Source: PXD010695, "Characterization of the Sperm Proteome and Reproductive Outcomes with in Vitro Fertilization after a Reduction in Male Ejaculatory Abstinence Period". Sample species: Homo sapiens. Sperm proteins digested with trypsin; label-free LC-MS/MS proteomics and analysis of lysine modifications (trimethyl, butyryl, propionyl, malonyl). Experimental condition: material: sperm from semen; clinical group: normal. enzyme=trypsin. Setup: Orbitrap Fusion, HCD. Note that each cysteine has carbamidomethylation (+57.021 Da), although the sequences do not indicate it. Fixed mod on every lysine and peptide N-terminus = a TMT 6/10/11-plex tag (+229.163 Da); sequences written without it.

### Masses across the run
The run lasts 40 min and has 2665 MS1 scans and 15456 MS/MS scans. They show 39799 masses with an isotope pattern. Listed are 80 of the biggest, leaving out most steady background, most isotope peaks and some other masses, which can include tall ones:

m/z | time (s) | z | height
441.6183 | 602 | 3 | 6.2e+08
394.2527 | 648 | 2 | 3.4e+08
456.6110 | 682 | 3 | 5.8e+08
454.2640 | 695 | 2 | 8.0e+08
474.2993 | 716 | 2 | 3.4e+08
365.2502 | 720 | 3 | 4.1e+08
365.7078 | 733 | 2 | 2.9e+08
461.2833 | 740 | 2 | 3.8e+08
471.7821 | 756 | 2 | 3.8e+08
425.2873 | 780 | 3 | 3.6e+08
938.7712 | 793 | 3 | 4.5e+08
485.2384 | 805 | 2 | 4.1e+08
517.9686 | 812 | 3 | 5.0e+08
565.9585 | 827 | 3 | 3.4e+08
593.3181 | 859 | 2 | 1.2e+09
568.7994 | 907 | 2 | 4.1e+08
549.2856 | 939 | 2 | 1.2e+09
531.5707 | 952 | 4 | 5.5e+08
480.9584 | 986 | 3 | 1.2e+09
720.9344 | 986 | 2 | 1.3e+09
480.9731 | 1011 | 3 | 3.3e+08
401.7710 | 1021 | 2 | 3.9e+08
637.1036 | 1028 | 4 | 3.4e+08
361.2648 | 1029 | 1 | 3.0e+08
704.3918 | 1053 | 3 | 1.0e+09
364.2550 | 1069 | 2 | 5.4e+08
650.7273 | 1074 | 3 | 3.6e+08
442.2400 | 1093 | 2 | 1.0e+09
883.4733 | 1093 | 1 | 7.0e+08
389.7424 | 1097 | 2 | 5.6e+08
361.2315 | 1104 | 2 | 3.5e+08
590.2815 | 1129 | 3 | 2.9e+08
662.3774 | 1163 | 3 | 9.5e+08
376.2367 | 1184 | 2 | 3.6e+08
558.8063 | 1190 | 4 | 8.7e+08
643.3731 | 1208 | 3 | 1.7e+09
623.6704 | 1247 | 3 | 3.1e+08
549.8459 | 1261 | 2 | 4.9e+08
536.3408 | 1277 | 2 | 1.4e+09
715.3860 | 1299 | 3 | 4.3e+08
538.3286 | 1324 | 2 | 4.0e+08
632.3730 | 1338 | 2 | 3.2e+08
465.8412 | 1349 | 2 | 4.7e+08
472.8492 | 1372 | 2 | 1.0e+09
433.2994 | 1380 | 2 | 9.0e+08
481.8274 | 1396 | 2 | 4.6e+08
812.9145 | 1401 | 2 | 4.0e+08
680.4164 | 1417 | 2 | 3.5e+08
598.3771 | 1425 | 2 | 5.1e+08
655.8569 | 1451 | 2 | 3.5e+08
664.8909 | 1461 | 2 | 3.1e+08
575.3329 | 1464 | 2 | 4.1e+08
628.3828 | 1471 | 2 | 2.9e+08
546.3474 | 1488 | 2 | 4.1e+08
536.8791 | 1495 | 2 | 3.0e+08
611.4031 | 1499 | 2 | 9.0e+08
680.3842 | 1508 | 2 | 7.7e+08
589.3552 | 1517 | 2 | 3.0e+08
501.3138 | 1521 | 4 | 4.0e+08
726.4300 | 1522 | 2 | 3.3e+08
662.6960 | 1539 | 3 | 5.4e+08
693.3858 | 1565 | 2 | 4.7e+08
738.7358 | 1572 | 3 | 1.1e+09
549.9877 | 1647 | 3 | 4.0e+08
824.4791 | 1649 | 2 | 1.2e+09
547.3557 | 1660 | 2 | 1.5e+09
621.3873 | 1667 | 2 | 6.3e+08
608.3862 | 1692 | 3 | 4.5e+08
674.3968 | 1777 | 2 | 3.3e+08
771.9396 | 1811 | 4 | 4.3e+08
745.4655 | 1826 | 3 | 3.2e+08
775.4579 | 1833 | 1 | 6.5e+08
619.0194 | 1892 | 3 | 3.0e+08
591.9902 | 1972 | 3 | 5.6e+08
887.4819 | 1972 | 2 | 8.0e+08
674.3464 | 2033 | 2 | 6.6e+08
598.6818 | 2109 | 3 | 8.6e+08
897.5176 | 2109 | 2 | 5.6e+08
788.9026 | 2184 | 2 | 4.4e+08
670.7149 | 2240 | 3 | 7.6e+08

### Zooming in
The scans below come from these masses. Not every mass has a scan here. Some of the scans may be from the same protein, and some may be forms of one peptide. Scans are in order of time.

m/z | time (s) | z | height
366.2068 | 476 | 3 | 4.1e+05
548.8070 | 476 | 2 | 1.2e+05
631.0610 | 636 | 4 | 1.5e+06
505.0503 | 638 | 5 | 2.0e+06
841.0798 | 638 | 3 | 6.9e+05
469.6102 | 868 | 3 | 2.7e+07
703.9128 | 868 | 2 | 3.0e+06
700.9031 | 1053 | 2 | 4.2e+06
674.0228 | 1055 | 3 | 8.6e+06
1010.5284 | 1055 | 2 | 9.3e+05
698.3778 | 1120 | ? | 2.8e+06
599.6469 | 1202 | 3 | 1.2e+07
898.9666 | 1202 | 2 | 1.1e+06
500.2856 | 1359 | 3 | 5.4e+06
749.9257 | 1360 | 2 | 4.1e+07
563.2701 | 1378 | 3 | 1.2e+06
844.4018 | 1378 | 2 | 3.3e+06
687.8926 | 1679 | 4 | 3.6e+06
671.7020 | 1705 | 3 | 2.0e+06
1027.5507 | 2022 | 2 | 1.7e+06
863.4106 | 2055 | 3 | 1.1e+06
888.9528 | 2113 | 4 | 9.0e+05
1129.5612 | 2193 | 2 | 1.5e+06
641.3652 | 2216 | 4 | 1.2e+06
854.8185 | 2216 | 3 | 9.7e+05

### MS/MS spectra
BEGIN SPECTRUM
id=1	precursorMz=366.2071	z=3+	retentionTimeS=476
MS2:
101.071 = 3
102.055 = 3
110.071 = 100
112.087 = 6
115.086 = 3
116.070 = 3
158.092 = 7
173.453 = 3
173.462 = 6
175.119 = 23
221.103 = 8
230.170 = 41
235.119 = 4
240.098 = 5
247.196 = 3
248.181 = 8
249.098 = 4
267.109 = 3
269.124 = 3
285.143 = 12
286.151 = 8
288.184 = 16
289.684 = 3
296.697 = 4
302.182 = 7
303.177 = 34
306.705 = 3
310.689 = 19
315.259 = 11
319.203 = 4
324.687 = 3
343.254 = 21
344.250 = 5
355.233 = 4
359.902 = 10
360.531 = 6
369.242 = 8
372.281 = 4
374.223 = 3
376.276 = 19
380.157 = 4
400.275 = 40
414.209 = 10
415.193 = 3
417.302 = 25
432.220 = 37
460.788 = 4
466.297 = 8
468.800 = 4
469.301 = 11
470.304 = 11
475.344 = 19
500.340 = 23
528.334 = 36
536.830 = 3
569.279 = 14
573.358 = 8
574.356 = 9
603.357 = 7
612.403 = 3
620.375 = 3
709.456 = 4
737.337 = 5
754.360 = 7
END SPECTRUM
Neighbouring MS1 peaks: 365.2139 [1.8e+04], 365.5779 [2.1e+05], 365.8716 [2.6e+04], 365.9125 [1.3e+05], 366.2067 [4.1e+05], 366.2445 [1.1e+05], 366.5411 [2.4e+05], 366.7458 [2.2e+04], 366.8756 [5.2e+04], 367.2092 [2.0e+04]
Shortlist: {"LGQHEQR": 0.99}
Source protein: Ankyrin repeat domain-containing protein 54 (ANKRD54, Q6NXT1)
Annotation: 110.071 imm(H), 230.170 whole tag, 400.275 b2, 432.220 y3, 528.334 b3, 303.177 y2, 500.340 a3, 175.119 y1, 343.254 b1, 569.279 y4, 285.143 y4(2+), 315.259 a1, 414.209 y3-H2O, 286.151 y2-NH3, 158.092 y1-NH3, 754.360 y6, 112.087 imm(R-NH3), 360.531 precursor-NH3(3+), 737.337 y6-NH3, 372.281 a2, 249.098 internal HE-H2O, 267.109 internal HE, 415.193 y3-NH3, 101.071 imm(Q), 324.687 b4-NH3(2+), 102.055 imm(E)

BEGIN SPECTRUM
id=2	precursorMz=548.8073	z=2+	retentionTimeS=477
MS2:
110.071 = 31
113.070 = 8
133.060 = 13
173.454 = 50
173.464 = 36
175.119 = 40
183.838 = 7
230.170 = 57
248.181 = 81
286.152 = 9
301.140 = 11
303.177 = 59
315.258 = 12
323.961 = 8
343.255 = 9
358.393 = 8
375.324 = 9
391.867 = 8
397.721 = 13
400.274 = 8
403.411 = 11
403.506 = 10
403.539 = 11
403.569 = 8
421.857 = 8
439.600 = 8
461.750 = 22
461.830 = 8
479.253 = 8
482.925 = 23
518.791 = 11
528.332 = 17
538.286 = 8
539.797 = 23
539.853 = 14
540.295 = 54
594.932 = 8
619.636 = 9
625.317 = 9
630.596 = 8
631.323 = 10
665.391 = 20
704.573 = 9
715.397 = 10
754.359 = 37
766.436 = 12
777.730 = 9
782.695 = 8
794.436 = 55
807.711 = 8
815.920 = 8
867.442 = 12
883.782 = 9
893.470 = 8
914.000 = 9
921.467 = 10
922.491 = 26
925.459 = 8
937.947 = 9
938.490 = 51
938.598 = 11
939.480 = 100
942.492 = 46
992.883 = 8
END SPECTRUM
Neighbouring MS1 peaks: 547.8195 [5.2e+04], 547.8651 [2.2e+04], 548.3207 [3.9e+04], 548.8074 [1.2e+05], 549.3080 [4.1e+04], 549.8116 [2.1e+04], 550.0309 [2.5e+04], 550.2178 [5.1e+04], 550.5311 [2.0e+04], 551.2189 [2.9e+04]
Same neutral mass as scan 1, at another charge and at about the same time. The peaks in common include scan 1's b1, b2, b3, y1, y2 and y6.
Shortlist: {"LGQHEQR": 0.95}
Source protein: Ankyrin repeat domain-containing protein 54 (ANKRD54, Q6NXT1)
Annotation: 303.177 y2, 230.170 whole tag, 794.436 b5, 540.295 precursor-NH3(2+), 175.119 y1, 754.359 y6, 110.071 imm(H), 922.491 b6, 539.797 precursor-H2O(2+), 461.750 b6(2+), 665.391 b4, 528.332 b3, 397.721 b5(2+), 766.436 a5, 315.258 a1, 286.152 y2-NH3, 343.255 b1, 400.274 b2

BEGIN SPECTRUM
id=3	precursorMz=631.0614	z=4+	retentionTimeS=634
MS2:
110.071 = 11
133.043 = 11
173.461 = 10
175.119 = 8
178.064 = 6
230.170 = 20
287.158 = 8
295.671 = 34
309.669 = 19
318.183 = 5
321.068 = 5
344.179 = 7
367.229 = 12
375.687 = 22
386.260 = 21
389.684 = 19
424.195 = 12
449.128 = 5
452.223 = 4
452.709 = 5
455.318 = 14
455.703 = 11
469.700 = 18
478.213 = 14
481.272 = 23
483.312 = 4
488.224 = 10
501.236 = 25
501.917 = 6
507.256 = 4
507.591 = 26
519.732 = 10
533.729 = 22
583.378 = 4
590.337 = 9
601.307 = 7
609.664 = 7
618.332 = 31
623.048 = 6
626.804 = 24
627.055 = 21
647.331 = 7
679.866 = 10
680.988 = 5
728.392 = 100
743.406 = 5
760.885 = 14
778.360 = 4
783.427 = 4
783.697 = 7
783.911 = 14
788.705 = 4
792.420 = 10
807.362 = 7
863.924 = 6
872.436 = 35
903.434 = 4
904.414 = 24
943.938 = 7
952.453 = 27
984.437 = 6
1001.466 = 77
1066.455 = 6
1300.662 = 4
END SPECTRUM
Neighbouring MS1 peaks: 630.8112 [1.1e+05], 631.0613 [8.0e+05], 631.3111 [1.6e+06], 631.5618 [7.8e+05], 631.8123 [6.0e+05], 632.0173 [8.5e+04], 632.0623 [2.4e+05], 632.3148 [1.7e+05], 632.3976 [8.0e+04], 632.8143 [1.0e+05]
Shortlist: {"HNHCCQPKPPCCIQAR": 0.99}
Source protein: Sperm mitochondrial-associated cysteine-rich protein (SMCP, P49901)
Annotation: 728.392 y10(2+), 1001.466 y8, 872.436 y12(2+), 618.332 b3, 952.453 y13(2+), 507.591 b8(3+), 501.236 y8(2+), 904.414 y7, 626.804 precursor-NH3(4+), 481.272 b2, 533.729 b6(2+), 627.055 precursor-NH3(4+)+i, 230.170 whole tag, 389.684 b4(2+), 309.669 b3(2+), 469.700 b5(2+), 760.885 b8(2+), 455.318 internal PK, 783.911 y11-NH3(2+), 367.229 b1, 110.071 imm(H), 133.043 imm(C(cam)), 792.420 y11(2+), 679.866 y9(2+), 590.337 a3, 175.119 y1, 601.307 b3-NH3, 647.331 y5, 943.938 y13-NH3(2+), 807.362 y6, 984.437 y8-NH3, 1066.455 b6, 863.924 y12-NH3(2+), 680.988 y14(3+), 743.406 internal CQPK, 452.709 y7(2+), 321.068 internal CC, 449.128 internal CCQ, 778.360 b4, 583.378 internal QPK

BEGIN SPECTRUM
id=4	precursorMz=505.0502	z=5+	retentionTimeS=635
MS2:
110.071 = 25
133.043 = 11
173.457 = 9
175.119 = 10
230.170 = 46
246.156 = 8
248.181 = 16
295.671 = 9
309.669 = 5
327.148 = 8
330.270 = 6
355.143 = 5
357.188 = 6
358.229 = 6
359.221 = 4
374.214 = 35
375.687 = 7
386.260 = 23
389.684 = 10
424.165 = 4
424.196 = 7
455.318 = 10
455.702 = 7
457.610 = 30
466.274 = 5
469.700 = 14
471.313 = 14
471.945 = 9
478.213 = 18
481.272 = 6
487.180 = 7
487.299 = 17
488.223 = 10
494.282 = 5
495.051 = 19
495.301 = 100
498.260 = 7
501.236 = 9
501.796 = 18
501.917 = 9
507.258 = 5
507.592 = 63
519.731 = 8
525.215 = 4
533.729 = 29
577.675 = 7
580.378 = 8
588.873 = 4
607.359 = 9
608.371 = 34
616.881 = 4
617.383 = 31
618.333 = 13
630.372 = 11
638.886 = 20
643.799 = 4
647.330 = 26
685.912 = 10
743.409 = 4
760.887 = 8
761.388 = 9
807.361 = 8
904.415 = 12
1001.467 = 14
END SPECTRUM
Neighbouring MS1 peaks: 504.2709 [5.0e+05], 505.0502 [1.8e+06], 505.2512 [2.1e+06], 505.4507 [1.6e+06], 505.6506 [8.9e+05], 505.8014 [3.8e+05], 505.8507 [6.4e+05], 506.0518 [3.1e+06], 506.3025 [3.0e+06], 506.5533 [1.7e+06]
Same neutral mass as scan 3, in a different charge state and at about the same time. Shared peaks include that scan's b8(2+), b8(3+), y1, y5, y6, y7, y8 and y8(2+).
Shortlist: {"HNHCCQPKPPCCIQAR": 0.99}
Source protein: Sperm mitochondrial-associated cysteine-rich protein (SMCP, P49901)
Annotation: 507.592 b8(3+), 230.170 whole tag, 374.214 y3, 533.729 b6(2+), 647.330 y5, 110.071 imm(H), 487.299 y4, 1001.467 y8, 469.700 b5(2+), 618.333 b3, 904.415 y7, 133.043 imm(C(cam)), 389.684 b4(2+), 175.119 y1, 501.236 y8(2+), 761.388 b8(2+)+i, 807.361 y6, 246.156 y2, 760.887 b8(2+), 357.188 y3-NH3, 481.272 b2, 309.669 b3(2+), 355.143 internal PPC, 743.409 internal CQPK, 525.215 b6-NH3(2+)

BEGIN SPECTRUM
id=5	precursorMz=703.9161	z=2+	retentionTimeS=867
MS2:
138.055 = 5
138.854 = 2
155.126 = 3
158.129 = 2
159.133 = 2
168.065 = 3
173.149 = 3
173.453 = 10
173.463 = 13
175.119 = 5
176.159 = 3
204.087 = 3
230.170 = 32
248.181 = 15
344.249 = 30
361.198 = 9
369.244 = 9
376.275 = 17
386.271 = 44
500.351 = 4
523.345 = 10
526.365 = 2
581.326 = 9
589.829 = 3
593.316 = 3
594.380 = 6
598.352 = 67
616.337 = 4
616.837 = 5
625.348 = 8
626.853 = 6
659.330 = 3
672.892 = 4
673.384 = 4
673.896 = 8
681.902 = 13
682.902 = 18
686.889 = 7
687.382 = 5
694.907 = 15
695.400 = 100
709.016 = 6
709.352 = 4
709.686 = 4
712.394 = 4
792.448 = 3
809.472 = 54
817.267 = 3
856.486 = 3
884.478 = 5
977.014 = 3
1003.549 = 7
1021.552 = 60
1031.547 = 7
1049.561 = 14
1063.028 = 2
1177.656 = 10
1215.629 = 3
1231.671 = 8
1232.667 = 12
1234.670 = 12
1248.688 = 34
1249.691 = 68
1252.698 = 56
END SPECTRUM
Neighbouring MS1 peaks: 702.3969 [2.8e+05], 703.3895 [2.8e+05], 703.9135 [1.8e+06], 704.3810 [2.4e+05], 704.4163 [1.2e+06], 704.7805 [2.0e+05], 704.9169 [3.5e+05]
Shortlist: {"RPDNTAFK": 0.90}
Source protein: Cell cycle control protein 50A (TMEM30A, Q9NV96)
Annotation: 695.400 precursor-NH3(2+), 598.352 b3, 1021.552 y7, 809.472 y5, 386.271 b1, 230.170 whole tag, 376.275 y1, 694.907 precursor-H2O(2+), 523.345 y2, 581.326 b3-NH3, 1031.547 b7, 1003.549 y7-H2O, 594.380 y3, 884.478 b6, 712.394 b4, 856.486 a6, 792.448 y5-NH3

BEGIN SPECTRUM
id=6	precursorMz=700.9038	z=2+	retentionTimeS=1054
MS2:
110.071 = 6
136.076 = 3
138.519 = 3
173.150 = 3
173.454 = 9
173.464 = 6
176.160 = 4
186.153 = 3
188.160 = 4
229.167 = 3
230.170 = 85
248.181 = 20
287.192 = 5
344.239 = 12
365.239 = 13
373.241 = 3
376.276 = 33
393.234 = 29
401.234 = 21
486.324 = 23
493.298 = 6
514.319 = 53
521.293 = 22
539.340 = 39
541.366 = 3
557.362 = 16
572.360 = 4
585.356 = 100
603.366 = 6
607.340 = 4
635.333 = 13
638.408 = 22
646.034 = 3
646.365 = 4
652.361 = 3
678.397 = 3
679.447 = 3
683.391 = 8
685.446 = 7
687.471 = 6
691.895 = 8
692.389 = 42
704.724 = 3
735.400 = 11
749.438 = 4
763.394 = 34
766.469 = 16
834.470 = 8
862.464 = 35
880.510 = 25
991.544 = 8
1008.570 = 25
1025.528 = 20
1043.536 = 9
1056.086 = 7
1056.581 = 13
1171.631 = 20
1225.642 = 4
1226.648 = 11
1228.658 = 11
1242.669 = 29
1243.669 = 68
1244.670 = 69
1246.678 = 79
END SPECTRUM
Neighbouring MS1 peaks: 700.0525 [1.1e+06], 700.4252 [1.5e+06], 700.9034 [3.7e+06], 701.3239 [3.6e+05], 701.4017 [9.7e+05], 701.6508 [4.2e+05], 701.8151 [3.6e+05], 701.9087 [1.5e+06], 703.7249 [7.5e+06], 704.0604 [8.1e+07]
Shortlist: {"YQNQVYK": 0.99}
Source protein: Armadillo-like helical domain containing protein 1 (ARMH1, Q6PIY5)
Annotation: 230.170 whole tag, 692.389 precursor-NH3(2+), 539.340 y2, 862.464 b5, 763.394 b4, 376.276 y1, 393.234 b1, 1008.570 y6, 880.510 y5, 638.408 y3, 521.293 b2, 1025.528 b6, 766.469 y4, 635.333 b3, 365.239 a1, 735.400 a4, 834.470 a5, 991.544 y6-NH3, 691.895 precursor-H2O(2+), 493.298 a2, 749.438 y4-NH3, 607.340 a3, 136.076 imm(Y)

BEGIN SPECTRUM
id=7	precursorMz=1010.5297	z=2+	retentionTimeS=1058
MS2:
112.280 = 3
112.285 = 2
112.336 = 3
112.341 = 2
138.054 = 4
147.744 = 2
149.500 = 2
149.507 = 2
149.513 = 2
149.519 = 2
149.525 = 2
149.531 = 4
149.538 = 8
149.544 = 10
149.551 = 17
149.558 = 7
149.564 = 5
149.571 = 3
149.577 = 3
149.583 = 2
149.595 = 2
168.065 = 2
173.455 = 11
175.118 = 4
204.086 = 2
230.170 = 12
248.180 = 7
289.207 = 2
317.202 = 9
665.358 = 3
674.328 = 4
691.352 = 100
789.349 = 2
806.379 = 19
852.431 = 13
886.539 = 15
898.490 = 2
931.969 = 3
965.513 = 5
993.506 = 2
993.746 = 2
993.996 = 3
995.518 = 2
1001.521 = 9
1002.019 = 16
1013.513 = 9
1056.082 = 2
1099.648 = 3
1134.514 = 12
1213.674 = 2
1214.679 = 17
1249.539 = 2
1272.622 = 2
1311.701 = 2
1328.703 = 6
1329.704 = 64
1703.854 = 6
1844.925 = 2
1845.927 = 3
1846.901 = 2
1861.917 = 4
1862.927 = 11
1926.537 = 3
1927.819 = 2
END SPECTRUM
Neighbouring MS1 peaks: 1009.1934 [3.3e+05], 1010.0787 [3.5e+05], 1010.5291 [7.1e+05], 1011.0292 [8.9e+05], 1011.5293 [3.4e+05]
Shortlist: {"SPKDNVDDPTGNFR": 0.99}
Source protein: Vesicular integral-membrane protein VIP36 (LMAN2, Q12907)
Annotation: 691.352 y6, 1329.704 b8, 806.379 y7, 1214.679 b7, 1002.019 precursor-NH3(2+), 886.539 b4, 852.431 y13(2+), 1134.514 y10, 230.170 whole tag, 317.202 b1, 1001.521 precursor-H2O(2+), 1703.854 y13, 674.328 y6-NH3, 175.118 y1, 665.358 b8(2+), 1845.927 b13, 1099.648 b6, 289.207 a1, 1249.539 y11, 789.349 y7-NH3, 1311.701 b8-H2O

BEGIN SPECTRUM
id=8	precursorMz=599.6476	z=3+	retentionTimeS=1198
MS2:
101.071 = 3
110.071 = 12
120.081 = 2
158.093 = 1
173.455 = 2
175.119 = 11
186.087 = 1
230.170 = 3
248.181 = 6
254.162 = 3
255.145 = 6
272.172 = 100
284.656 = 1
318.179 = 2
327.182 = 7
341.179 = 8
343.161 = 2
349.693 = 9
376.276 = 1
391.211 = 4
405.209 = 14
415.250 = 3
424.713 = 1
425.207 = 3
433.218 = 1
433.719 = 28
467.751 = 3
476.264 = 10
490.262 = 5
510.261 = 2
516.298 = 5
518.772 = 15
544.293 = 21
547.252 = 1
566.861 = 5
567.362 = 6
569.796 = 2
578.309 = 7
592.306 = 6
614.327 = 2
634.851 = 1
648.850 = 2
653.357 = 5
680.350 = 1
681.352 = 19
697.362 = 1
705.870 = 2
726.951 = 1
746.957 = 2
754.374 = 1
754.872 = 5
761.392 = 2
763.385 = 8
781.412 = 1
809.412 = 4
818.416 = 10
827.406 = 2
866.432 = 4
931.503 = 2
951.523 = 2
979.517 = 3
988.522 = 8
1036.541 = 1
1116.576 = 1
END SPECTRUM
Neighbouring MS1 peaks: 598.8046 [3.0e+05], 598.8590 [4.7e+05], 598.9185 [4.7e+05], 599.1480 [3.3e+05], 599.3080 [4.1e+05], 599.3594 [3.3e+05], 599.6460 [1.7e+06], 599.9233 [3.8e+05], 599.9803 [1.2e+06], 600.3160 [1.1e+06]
Shortlist: {"ANEHQGIGFLNDPR": 0.99}
Source protein: Regulator of nonsense transcripts 1 (UPF1, Q92900)
Annotation: 272.172 y2, 433.719 b6(2+), 544.293 b3, 681.352 b4, 518.772 b8(2+), 405.209 b5(2+), 110.071 imm(H), 175.119 y1, 818.416 y7, 341.179 b4(2+), 988.522 y9, 763.385 b12(2+), 592.306 b9(2+), 255.145 y2-NH3, 653.357 a4, 490.262 b7(2+), 754.872 b12-NH3(2+), 516.298 a3, 809.412 b5, 866.432 b6, 230.170 whole tag, 415.250 b2, 101.071 imm(Q), 425.207 b6-NH3(2+), 979.517 b7, 254.162 y2-H2O, 761.392 y6, 705.870 b11(2+), 120.081 imm(F), 343.161 internal LND, 931.503 y8, 614.327 y5, 648.850 b10(2+), 510.261 b8-NH3(2+), 951.523 a7, 318.179 internal IGF, 1116.576 y10, 424.713 b6-H2O(2+), 697.362 b11-NH3(2+), 754.374 b12-H2O(2+), 158.093 y1-NH3, 186.087 internal QG, 1036.541 b8, 781.412 a5

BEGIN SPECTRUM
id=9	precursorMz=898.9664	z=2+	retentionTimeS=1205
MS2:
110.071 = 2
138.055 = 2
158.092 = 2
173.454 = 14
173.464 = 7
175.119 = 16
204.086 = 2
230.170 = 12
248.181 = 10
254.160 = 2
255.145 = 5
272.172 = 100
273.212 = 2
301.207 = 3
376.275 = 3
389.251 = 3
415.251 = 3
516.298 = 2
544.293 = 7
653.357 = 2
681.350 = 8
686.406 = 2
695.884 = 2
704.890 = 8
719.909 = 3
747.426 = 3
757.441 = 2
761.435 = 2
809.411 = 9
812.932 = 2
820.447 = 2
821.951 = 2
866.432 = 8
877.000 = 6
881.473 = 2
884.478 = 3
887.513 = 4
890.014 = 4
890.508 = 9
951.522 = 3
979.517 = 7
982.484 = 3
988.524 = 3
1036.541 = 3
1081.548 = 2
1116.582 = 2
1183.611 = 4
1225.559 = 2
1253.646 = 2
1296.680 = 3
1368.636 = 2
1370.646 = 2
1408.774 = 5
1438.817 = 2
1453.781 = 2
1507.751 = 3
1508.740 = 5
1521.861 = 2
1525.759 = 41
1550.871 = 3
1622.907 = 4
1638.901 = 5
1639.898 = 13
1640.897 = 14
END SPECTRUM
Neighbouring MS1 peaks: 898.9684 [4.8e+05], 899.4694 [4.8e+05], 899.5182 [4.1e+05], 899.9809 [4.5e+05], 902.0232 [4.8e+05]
Same neutral mass as scan 8, in a different charge state and at about the same time. The peaks in common include scan 8's b5, b6, b7, b8, y1, y2, y9 and y10.
Shortlist: {"ANEHQGIGFLNDPR": 0.99}
Source protein: Regulator of nonsense transcripts 1 (UPF1, Q92900)
Annotation: 272.172 y2, 1525.759 b12, 175.119 y1, 230.170 whole tag, 809.411 b5, 866.432 b6, 681.350 b4, 544.293 b3, 979.517 b7, 255.145 y2-NH3, 1508.740 b12-NH3, 1183.611 b9, 415.251 b2, 951.522 a7, 988.524 y9, 1507.751 b12-H2O, 301.207 b1, 1036.541 b8, 1296.680 b10, 1116.582 y10, 653.357 a4, 110.071 imm(H), 516.298 a3, 273.212 a1, 1253.646 y11, 254.160 y2-H2O, 158.092 y1-NH3

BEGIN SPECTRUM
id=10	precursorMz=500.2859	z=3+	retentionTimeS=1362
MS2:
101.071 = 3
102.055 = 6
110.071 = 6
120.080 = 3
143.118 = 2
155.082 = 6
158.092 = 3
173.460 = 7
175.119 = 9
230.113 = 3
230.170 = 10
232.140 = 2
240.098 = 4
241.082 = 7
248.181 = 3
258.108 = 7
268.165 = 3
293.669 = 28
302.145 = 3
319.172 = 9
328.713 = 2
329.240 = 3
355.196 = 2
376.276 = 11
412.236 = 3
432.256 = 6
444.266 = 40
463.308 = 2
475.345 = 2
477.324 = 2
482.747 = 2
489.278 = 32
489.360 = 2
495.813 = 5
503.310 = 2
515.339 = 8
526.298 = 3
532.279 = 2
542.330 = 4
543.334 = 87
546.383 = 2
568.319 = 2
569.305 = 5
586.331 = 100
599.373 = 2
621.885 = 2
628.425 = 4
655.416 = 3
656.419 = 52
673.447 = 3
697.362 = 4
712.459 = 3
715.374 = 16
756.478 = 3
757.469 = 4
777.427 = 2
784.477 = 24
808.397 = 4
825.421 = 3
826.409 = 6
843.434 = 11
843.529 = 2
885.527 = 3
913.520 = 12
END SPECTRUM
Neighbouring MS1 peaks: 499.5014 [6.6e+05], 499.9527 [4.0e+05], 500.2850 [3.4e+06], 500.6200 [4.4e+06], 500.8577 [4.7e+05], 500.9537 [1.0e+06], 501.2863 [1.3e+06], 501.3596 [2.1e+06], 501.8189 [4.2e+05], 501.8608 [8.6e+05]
Shortlist: {"VDVIQEPGLSGR": 0.99}
Source protein: Thioredoxin-related transmembrane protein 4 (TMX4, Q9H1E5)
Annotation: 586.331 y6, 543.334 b3, 656.419 b4, 444.266 b2, 489.278 y5, 293.669 y6(2+), 784.477 b5, 715.374 y7, 913.520 b6, 843.434 y8, 230.170 whole tag, 175.119 y1, 319.172 y3, 515.339 a3, 258.108 internal QE, 826.409 y8-NH3, 102.055 imm(E), 155.082 internal PG, 432.256 y4, 569.305 y6-NH3, 697.362 y7-H2O, 628.425 a4, 240.098 internal QE-H2O, 101.071 imm(Q), 756.478 a5, 230.113 internal QE-CO, 885.527 a6, 329.240 b1, 302.145 y3-NH3, 825.421 y8-H2O, 158.092 y1-NH3, 268.165 internal PGL, 232.140 y2, 568.319 y6-H2O, 355.196 internal PGLS

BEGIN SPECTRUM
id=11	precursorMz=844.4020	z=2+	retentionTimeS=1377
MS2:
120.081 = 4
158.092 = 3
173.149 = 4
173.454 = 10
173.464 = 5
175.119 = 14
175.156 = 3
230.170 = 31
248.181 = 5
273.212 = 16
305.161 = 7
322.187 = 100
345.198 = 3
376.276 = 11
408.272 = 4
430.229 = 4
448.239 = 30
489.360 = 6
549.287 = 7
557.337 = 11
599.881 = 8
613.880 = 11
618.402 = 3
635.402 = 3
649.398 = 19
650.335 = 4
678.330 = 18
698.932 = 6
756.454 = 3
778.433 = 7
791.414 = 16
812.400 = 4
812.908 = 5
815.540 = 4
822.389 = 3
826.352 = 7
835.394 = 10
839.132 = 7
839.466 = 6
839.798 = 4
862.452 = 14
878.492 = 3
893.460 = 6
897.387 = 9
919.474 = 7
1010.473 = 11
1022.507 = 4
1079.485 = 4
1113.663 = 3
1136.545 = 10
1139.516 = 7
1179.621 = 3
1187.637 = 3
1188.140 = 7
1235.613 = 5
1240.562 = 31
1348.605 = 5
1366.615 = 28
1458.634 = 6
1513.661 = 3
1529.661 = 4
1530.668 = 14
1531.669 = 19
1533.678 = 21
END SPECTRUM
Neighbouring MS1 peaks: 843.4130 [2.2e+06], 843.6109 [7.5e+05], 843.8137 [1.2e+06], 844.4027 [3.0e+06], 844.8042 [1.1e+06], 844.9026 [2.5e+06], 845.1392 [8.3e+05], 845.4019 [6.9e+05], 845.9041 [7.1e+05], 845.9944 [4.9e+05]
Shortlist: {"W[Dioxidation]TELAGCTADFR": 0.90}
Source protein: Vesicular integral-membrane protein VIP36 (LMAN2, Q12907)
Annotation: 322.187 y2, 230.170 whole tag, 1240.562 y11, 448.239 b1, 1366.615 b10, 678.330 b3, 791.414 b4, 862.452 b5, 175.119 y1, 1010.473 y9, 835.394 precursor-H2O(2+), 897.387 y8, 826.352 y7, 549.287 b2, 305.161 y2-NH3, 919.474 b6, 1139.516 y10, 1348.605 b10-H2O, 120.081 imm(F), 650.335 a3, 158.092 y1-NH3

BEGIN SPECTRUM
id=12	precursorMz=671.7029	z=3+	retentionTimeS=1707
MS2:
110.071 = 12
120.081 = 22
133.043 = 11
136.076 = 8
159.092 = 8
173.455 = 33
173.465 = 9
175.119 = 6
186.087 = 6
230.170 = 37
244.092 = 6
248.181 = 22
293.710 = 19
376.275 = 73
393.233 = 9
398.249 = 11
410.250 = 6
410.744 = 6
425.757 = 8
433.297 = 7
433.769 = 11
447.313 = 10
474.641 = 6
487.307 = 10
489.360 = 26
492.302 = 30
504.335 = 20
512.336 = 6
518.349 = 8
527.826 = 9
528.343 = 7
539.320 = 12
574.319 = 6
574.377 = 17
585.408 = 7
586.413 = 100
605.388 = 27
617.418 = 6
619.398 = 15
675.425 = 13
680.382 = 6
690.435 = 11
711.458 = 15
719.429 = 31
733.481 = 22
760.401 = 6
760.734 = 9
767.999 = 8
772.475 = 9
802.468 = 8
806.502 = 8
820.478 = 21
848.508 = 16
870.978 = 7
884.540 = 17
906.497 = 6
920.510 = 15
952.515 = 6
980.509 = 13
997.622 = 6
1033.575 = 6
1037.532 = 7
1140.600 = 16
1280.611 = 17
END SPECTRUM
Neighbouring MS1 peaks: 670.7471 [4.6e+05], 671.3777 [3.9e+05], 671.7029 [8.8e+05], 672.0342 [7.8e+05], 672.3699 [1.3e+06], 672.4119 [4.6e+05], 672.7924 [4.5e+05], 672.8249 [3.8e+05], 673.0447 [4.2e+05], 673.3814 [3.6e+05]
Shortlist: {"YVINTCGQDFPLK": 0.99}
Source protein: N-acetyllactosaminide beta-1,6-N-acetylglucosaminyl-transferase (GCNT2, Q8N0V5)
Annotation: 586.413 y3, 376.275 y1, 230.170 whole tag, 719.429 b4, 492.302 b2, 605.388 b3, 489.360 y2, 120.081 imm(F), 733.481 y4, 820.478 b5, 293.710 y3(2+), 1280.611 b9, 848.508 y5, 980.509 b6, 133.043 imm(C(cam)), 393.233 b1, 136.076 imm(Y), 802.468 b5-H2O, 1037.532 b7, 952.515 a6, 244.092 internal QD, 186.087 internal GQ

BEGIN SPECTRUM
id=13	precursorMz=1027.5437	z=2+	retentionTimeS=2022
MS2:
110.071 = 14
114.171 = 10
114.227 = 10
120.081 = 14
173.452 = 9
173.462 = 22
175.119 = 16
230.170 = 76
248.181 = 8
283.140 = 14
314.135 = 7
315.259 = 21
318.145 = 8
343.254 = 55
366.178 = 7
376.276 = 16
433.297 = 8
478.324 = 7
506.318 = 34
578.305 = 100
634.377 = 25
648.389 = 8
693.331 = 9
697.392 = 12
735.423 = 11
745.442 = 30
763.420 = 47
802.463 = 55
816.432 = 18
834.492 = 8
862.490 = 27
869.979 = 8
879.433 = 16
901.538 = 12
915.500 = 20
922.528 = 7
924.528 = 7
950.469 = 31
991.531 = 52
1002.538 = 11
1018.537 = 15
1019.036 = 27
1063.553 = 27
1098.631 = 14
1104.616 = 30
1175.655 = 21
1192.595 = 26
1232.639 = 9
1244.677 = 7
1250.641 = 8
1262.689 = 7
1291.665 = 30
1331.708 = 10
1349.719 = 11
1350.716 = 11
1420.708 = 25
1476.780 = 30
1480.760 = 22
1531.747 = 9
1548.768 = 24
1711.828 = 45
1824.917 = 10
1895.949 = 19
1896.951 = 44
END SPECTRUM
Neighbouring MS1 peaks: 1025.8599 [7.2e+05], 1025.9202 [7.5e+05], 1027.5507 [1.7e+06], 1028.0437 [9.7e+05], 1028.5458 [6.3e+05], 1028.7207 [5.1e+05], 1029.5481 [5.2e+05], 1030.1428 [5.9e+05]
Shortlist: {"LYQEVEIASVDAFQGR": 0.99}
Source protein: Regulator of nonsense transcripts 1 (UPF1, Q92900)
Annotation: 578.305 y5, 230.170 whole tag, 343.254 b1, 991.531 b6, 763.420 b4, 1711.828 y15, 506.318 b2, 950.469 y9, 1291.665 y12, 1104.616 b7, 1476.780 b11, 862.490 b5, 1063.553 y10, 1019.036 precursor-NH3(2+), 1192.595 y11, 634.377 b3, 1420.708 y13, 1548.768 y14, 315.259 a1, 1175.655 b8, 879.433 y8, 175.119 y1, 1018.537 precursor-H2O(2+), 120.081 imm(F), 735.423 a4, 693.331 y6, 1531.747 y14-NH3, 834.492 a5, 1244.677 b9-H2O, 478.324 a2, 1262.689 b9

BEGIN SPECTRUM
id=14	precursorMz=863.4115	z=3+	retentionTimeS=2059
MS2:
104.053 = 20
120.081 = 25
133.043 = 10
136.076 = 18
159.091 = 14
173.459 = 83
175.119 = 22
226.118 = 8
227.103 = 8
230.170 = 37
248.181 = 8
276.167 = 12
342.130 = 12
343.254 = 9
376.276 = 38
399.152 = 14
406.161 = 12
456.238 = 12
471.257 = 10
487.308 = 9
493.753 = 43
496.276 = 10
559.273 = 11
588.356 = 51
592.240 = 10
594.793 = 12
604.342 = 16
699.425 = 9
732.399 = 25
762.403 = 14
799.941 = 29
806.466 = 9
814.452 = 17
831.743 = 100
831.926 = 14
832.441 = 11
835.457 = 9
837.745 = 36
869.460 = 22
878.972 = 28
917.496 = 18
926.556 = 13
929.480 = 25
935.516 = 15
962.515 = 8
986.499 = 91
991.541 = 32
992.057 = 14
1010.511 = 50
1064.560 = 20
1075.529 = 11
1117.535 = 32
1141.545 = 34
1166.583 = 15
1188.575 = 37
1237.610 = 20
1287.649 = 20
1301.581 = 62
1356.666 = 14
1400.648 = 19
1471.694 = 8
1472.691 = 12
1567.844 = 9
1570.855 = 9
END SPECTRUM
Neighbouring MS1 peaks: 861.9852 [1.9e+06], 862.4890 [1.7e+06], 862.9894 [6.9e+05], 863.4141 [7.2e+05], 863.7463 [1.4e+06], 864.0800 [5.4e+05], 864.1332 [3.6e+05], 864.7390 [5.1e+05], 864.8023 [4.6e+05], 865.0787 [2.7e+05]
Shortlist: {"SLGTPEDGMAVCMFMQNTLTR": 0.98}
Source protein: Ethylmalonyl-CoA decarboxylase (ECHDC1, Q9NTX5)
Annotation: 986.499 b8, 1301.581 y10, 588.356 b4, 1010.511 y8, 230.170 whole tag, 1188.575 b10, 1141.545 y9, 1117.535 b9, 929.480 b7, 732.399 y6, 120.081 imm(F), 175.119 y1, 104.053 imm(M), 1287.649 b11, 1400.648 y11, 814.452 b6, 604.342 y5, 399.152 internal PEDG, 1472.691 y12+i, 276.167 y2, 342.130 internal PED, 133.043 imm(C(cam)), 487.308 b3, 1471.694 y12

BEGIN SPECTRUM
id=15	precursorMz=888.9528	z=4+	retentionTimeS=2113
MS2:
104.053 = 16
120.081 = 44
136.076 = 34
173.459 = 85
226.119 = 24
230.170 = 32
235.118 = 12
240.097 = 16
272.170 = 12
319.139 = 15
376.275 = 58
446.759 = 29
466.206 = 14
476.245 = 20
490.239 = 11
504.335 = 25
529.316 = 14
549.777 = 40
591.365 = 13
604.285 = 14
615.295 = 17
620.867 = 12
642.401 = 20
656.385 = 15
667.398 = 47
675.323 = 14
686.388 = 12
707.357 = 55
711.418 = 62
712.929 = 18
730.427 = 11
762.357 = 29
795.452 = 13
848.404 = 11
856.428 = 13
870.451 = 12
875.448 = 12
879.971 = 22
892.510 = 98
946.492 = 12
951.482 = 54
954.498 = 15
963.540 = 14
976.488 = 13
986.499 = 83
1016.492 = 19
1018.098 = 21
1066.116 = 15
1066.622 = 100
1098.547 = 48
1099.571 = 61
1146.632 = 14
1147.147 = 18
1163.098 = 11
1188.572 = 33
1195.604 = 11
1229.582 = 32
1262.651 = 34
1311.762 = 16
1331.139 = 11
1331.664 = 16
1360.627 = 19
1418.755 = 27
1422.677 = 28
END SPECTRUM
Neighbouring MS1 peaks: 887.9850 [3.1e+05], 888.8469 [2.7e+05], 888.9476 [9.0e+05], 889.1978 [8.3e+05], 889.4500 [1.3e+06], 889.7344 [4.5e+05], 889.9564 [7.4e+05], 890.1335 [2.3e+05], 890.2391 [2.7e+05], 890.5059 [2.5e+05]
Shortlist: {"SNFEPFFMMIATPAPHSPWTAAPQYQK": 0.99}
Source protein: N-acetylglucosamine-6-sulfatase (GNS, P15586)
Annotation: 892.510 y5, 376.275 y1, 707.357 b4, 951.482 b6, 1098.547 b7, 667.398 y3, 120.081 imm(F), 136.076 imm(Y), 230.170 whole tag, 1229.582 b8, 446.759 y5(2+), 1418.755 y10, 504.335 y2, 1360.627 b9, 104.053 imm(M), 954.498 y15(2+), 963.540 y6, 795.452 y4, 870.451 y13(2+), 1331.139 b22(2+), 490.239 internal PAPHS

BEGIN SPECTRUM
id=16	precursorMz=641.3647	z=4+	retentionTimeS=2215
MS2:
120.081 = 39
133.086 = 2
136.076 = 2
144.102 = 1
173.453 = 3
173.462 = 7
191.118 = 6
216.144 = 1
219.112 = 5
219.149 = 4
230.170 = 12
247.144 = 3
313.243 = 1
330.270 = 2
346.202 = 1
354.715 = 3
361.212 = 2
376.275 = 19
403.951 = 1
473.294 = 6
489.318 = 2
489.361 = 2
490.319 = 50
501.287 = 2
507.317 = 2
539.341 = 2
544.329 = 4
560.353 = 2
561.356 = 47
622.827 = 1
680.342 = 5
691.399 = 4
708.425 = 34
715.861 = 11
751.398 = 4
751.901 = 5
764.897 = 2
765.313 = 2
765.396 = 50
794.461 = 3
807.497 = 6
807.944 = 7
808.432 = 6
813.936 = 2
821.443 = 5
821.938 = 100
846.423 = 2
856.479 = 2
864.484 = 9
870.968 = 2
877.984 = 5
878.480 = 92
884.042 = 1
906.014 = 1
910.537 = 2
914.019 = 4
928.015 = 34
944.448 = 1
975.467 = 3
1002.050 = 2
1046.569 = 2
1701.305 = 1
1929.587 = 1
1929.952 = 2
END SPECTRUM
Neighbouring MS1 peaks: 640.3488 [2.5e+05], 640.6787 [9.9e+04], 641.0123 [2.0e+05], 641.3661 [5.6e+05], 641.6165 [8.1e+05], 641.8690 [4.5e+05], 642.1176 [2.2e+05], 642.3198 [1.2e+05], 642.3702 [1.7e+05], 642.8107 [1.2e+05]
Shortlist: {"MLQEDELRDAVLLVFANK": 0.99}
Source protein: ADP-ribosylation factor 5 (ARF5, P84085)
Annotation: 821.938 b12(2+), 878.480 b13(2+), 490.319 y2, 765.396 b11(2+), 561.356 y3, 120.081 imm(F), 708.425 y4, 928.015 b14(2+), 376.275 y1, 230.170 whole tag, 715.861 b10(2+), 191.118 internal FA-CO, 807.497 y5, 473.294 y2-NH3, 219.112 internal FA, 680.342 b9(2+), 691.399 y4-NH3, 219.149 internal VF-CO, 544.329 y3-NH3, 975.467 b6, 247.144 internal VF, 354.715 y4(2+), 846.423 b5, 361.212 b1, 622.827 b8(2+), 346.202 y4-NH3(2+)

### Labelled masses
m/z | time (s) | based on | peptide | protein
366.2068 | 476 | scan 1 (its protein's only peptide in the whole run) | LGQHEQR | ANKRD54 (rests on one peptide)
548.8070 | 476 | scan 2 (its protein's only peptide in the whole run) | LGQHEQR | ANKRD54 (rests on one peptide)
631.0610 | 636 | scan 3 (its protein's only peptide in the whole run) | HNHCCQPKPPCCIQAR | SMCP (rests on one peptide)
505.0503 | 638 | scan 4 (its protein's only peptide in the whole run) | HNHCCQPKPPCCIQAR | SMCP (rests on one peptide)
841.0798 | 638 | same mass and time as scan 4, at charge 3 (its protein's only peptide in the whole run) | HNHCCQPKPPCCIQAR | SMCP (rests on one peptide)
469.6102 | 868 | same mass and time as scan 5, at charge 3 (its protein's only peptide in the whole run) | RPDNTAFK | TMEM30A (rests on one peptide)
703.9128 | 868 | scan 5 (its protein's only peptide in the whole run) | RPDNTAFK | TMEM30A (rests on one peptide)
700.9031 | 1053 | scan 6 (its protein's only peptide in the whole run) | YQNQVYK | ARMH1 (rests on one peptide)
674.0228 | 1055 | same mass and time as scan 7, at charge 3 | SPKDNVDDPTGNFR | LMAN2
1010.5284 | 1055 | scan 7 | SPKDNVDDPTGNFR | LMAN2
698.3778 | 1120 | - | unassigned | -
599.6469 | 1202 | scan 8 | ANEHQGIGFLNDPR | UPF1
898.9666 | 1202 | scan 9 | ANEHQGIGFLNDPR | UPF1
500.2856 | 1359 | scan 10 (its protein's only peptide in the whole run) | VDVIQEPGLSGR | TMX4 (rests on one peptide)
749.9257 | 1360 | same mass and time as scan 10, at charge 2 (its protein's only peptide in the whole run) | VDVIQEPGLSGR | TMX4 (rests on one peptide)
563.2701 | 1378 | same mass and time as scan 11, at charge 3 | W[Dioxidation]TELAGCTADFR | LMAN2
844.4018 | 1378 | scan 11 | W[Dioxidation]TELAGCTADFR | LMAN2
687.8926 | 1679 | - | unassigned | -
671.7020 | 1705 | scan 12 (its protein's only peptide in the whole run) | YVINTCGQDFPLK | GCNT2 (rests on one peptide)
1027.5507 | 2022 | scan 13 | LYQEVEIASVDAFQGR | UPF1
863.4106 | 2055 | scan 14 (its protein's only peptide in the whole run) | SLGTPEDGMAVCMFMQNTLTR | ECHDC1 (rests on one peptide)
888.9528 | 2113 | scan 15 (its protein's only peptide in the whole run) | SNFEPFFMMIATPAPHSPWTAAPQYQK | GNS (rests on one peptide)
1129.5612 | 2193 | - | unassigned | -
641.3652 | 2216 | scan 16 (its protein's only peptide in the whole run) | MLQEDELRDAVLLVFANK | ARF5 (rests on one peptide)
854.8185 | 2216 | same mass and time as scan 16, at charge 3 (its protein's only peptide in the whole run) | MLQEDELRDAVLLVFANK | ARF5 (rests on one peptide)

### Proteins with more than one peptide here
- Scans 7 and 11: 2 peptides of Vesicular integral-membrane protein VIP36 (LMAN2, Q12907). These scans cover residues 196-207 and 301-314 of its 356 residues.
- Scans 8, 9 and 13: 2 peptides of Regulator of nonsense transcripts 1 (UPF1, Q92900). These scans cover residues 828-843 and 855-868 of its 1129 residues.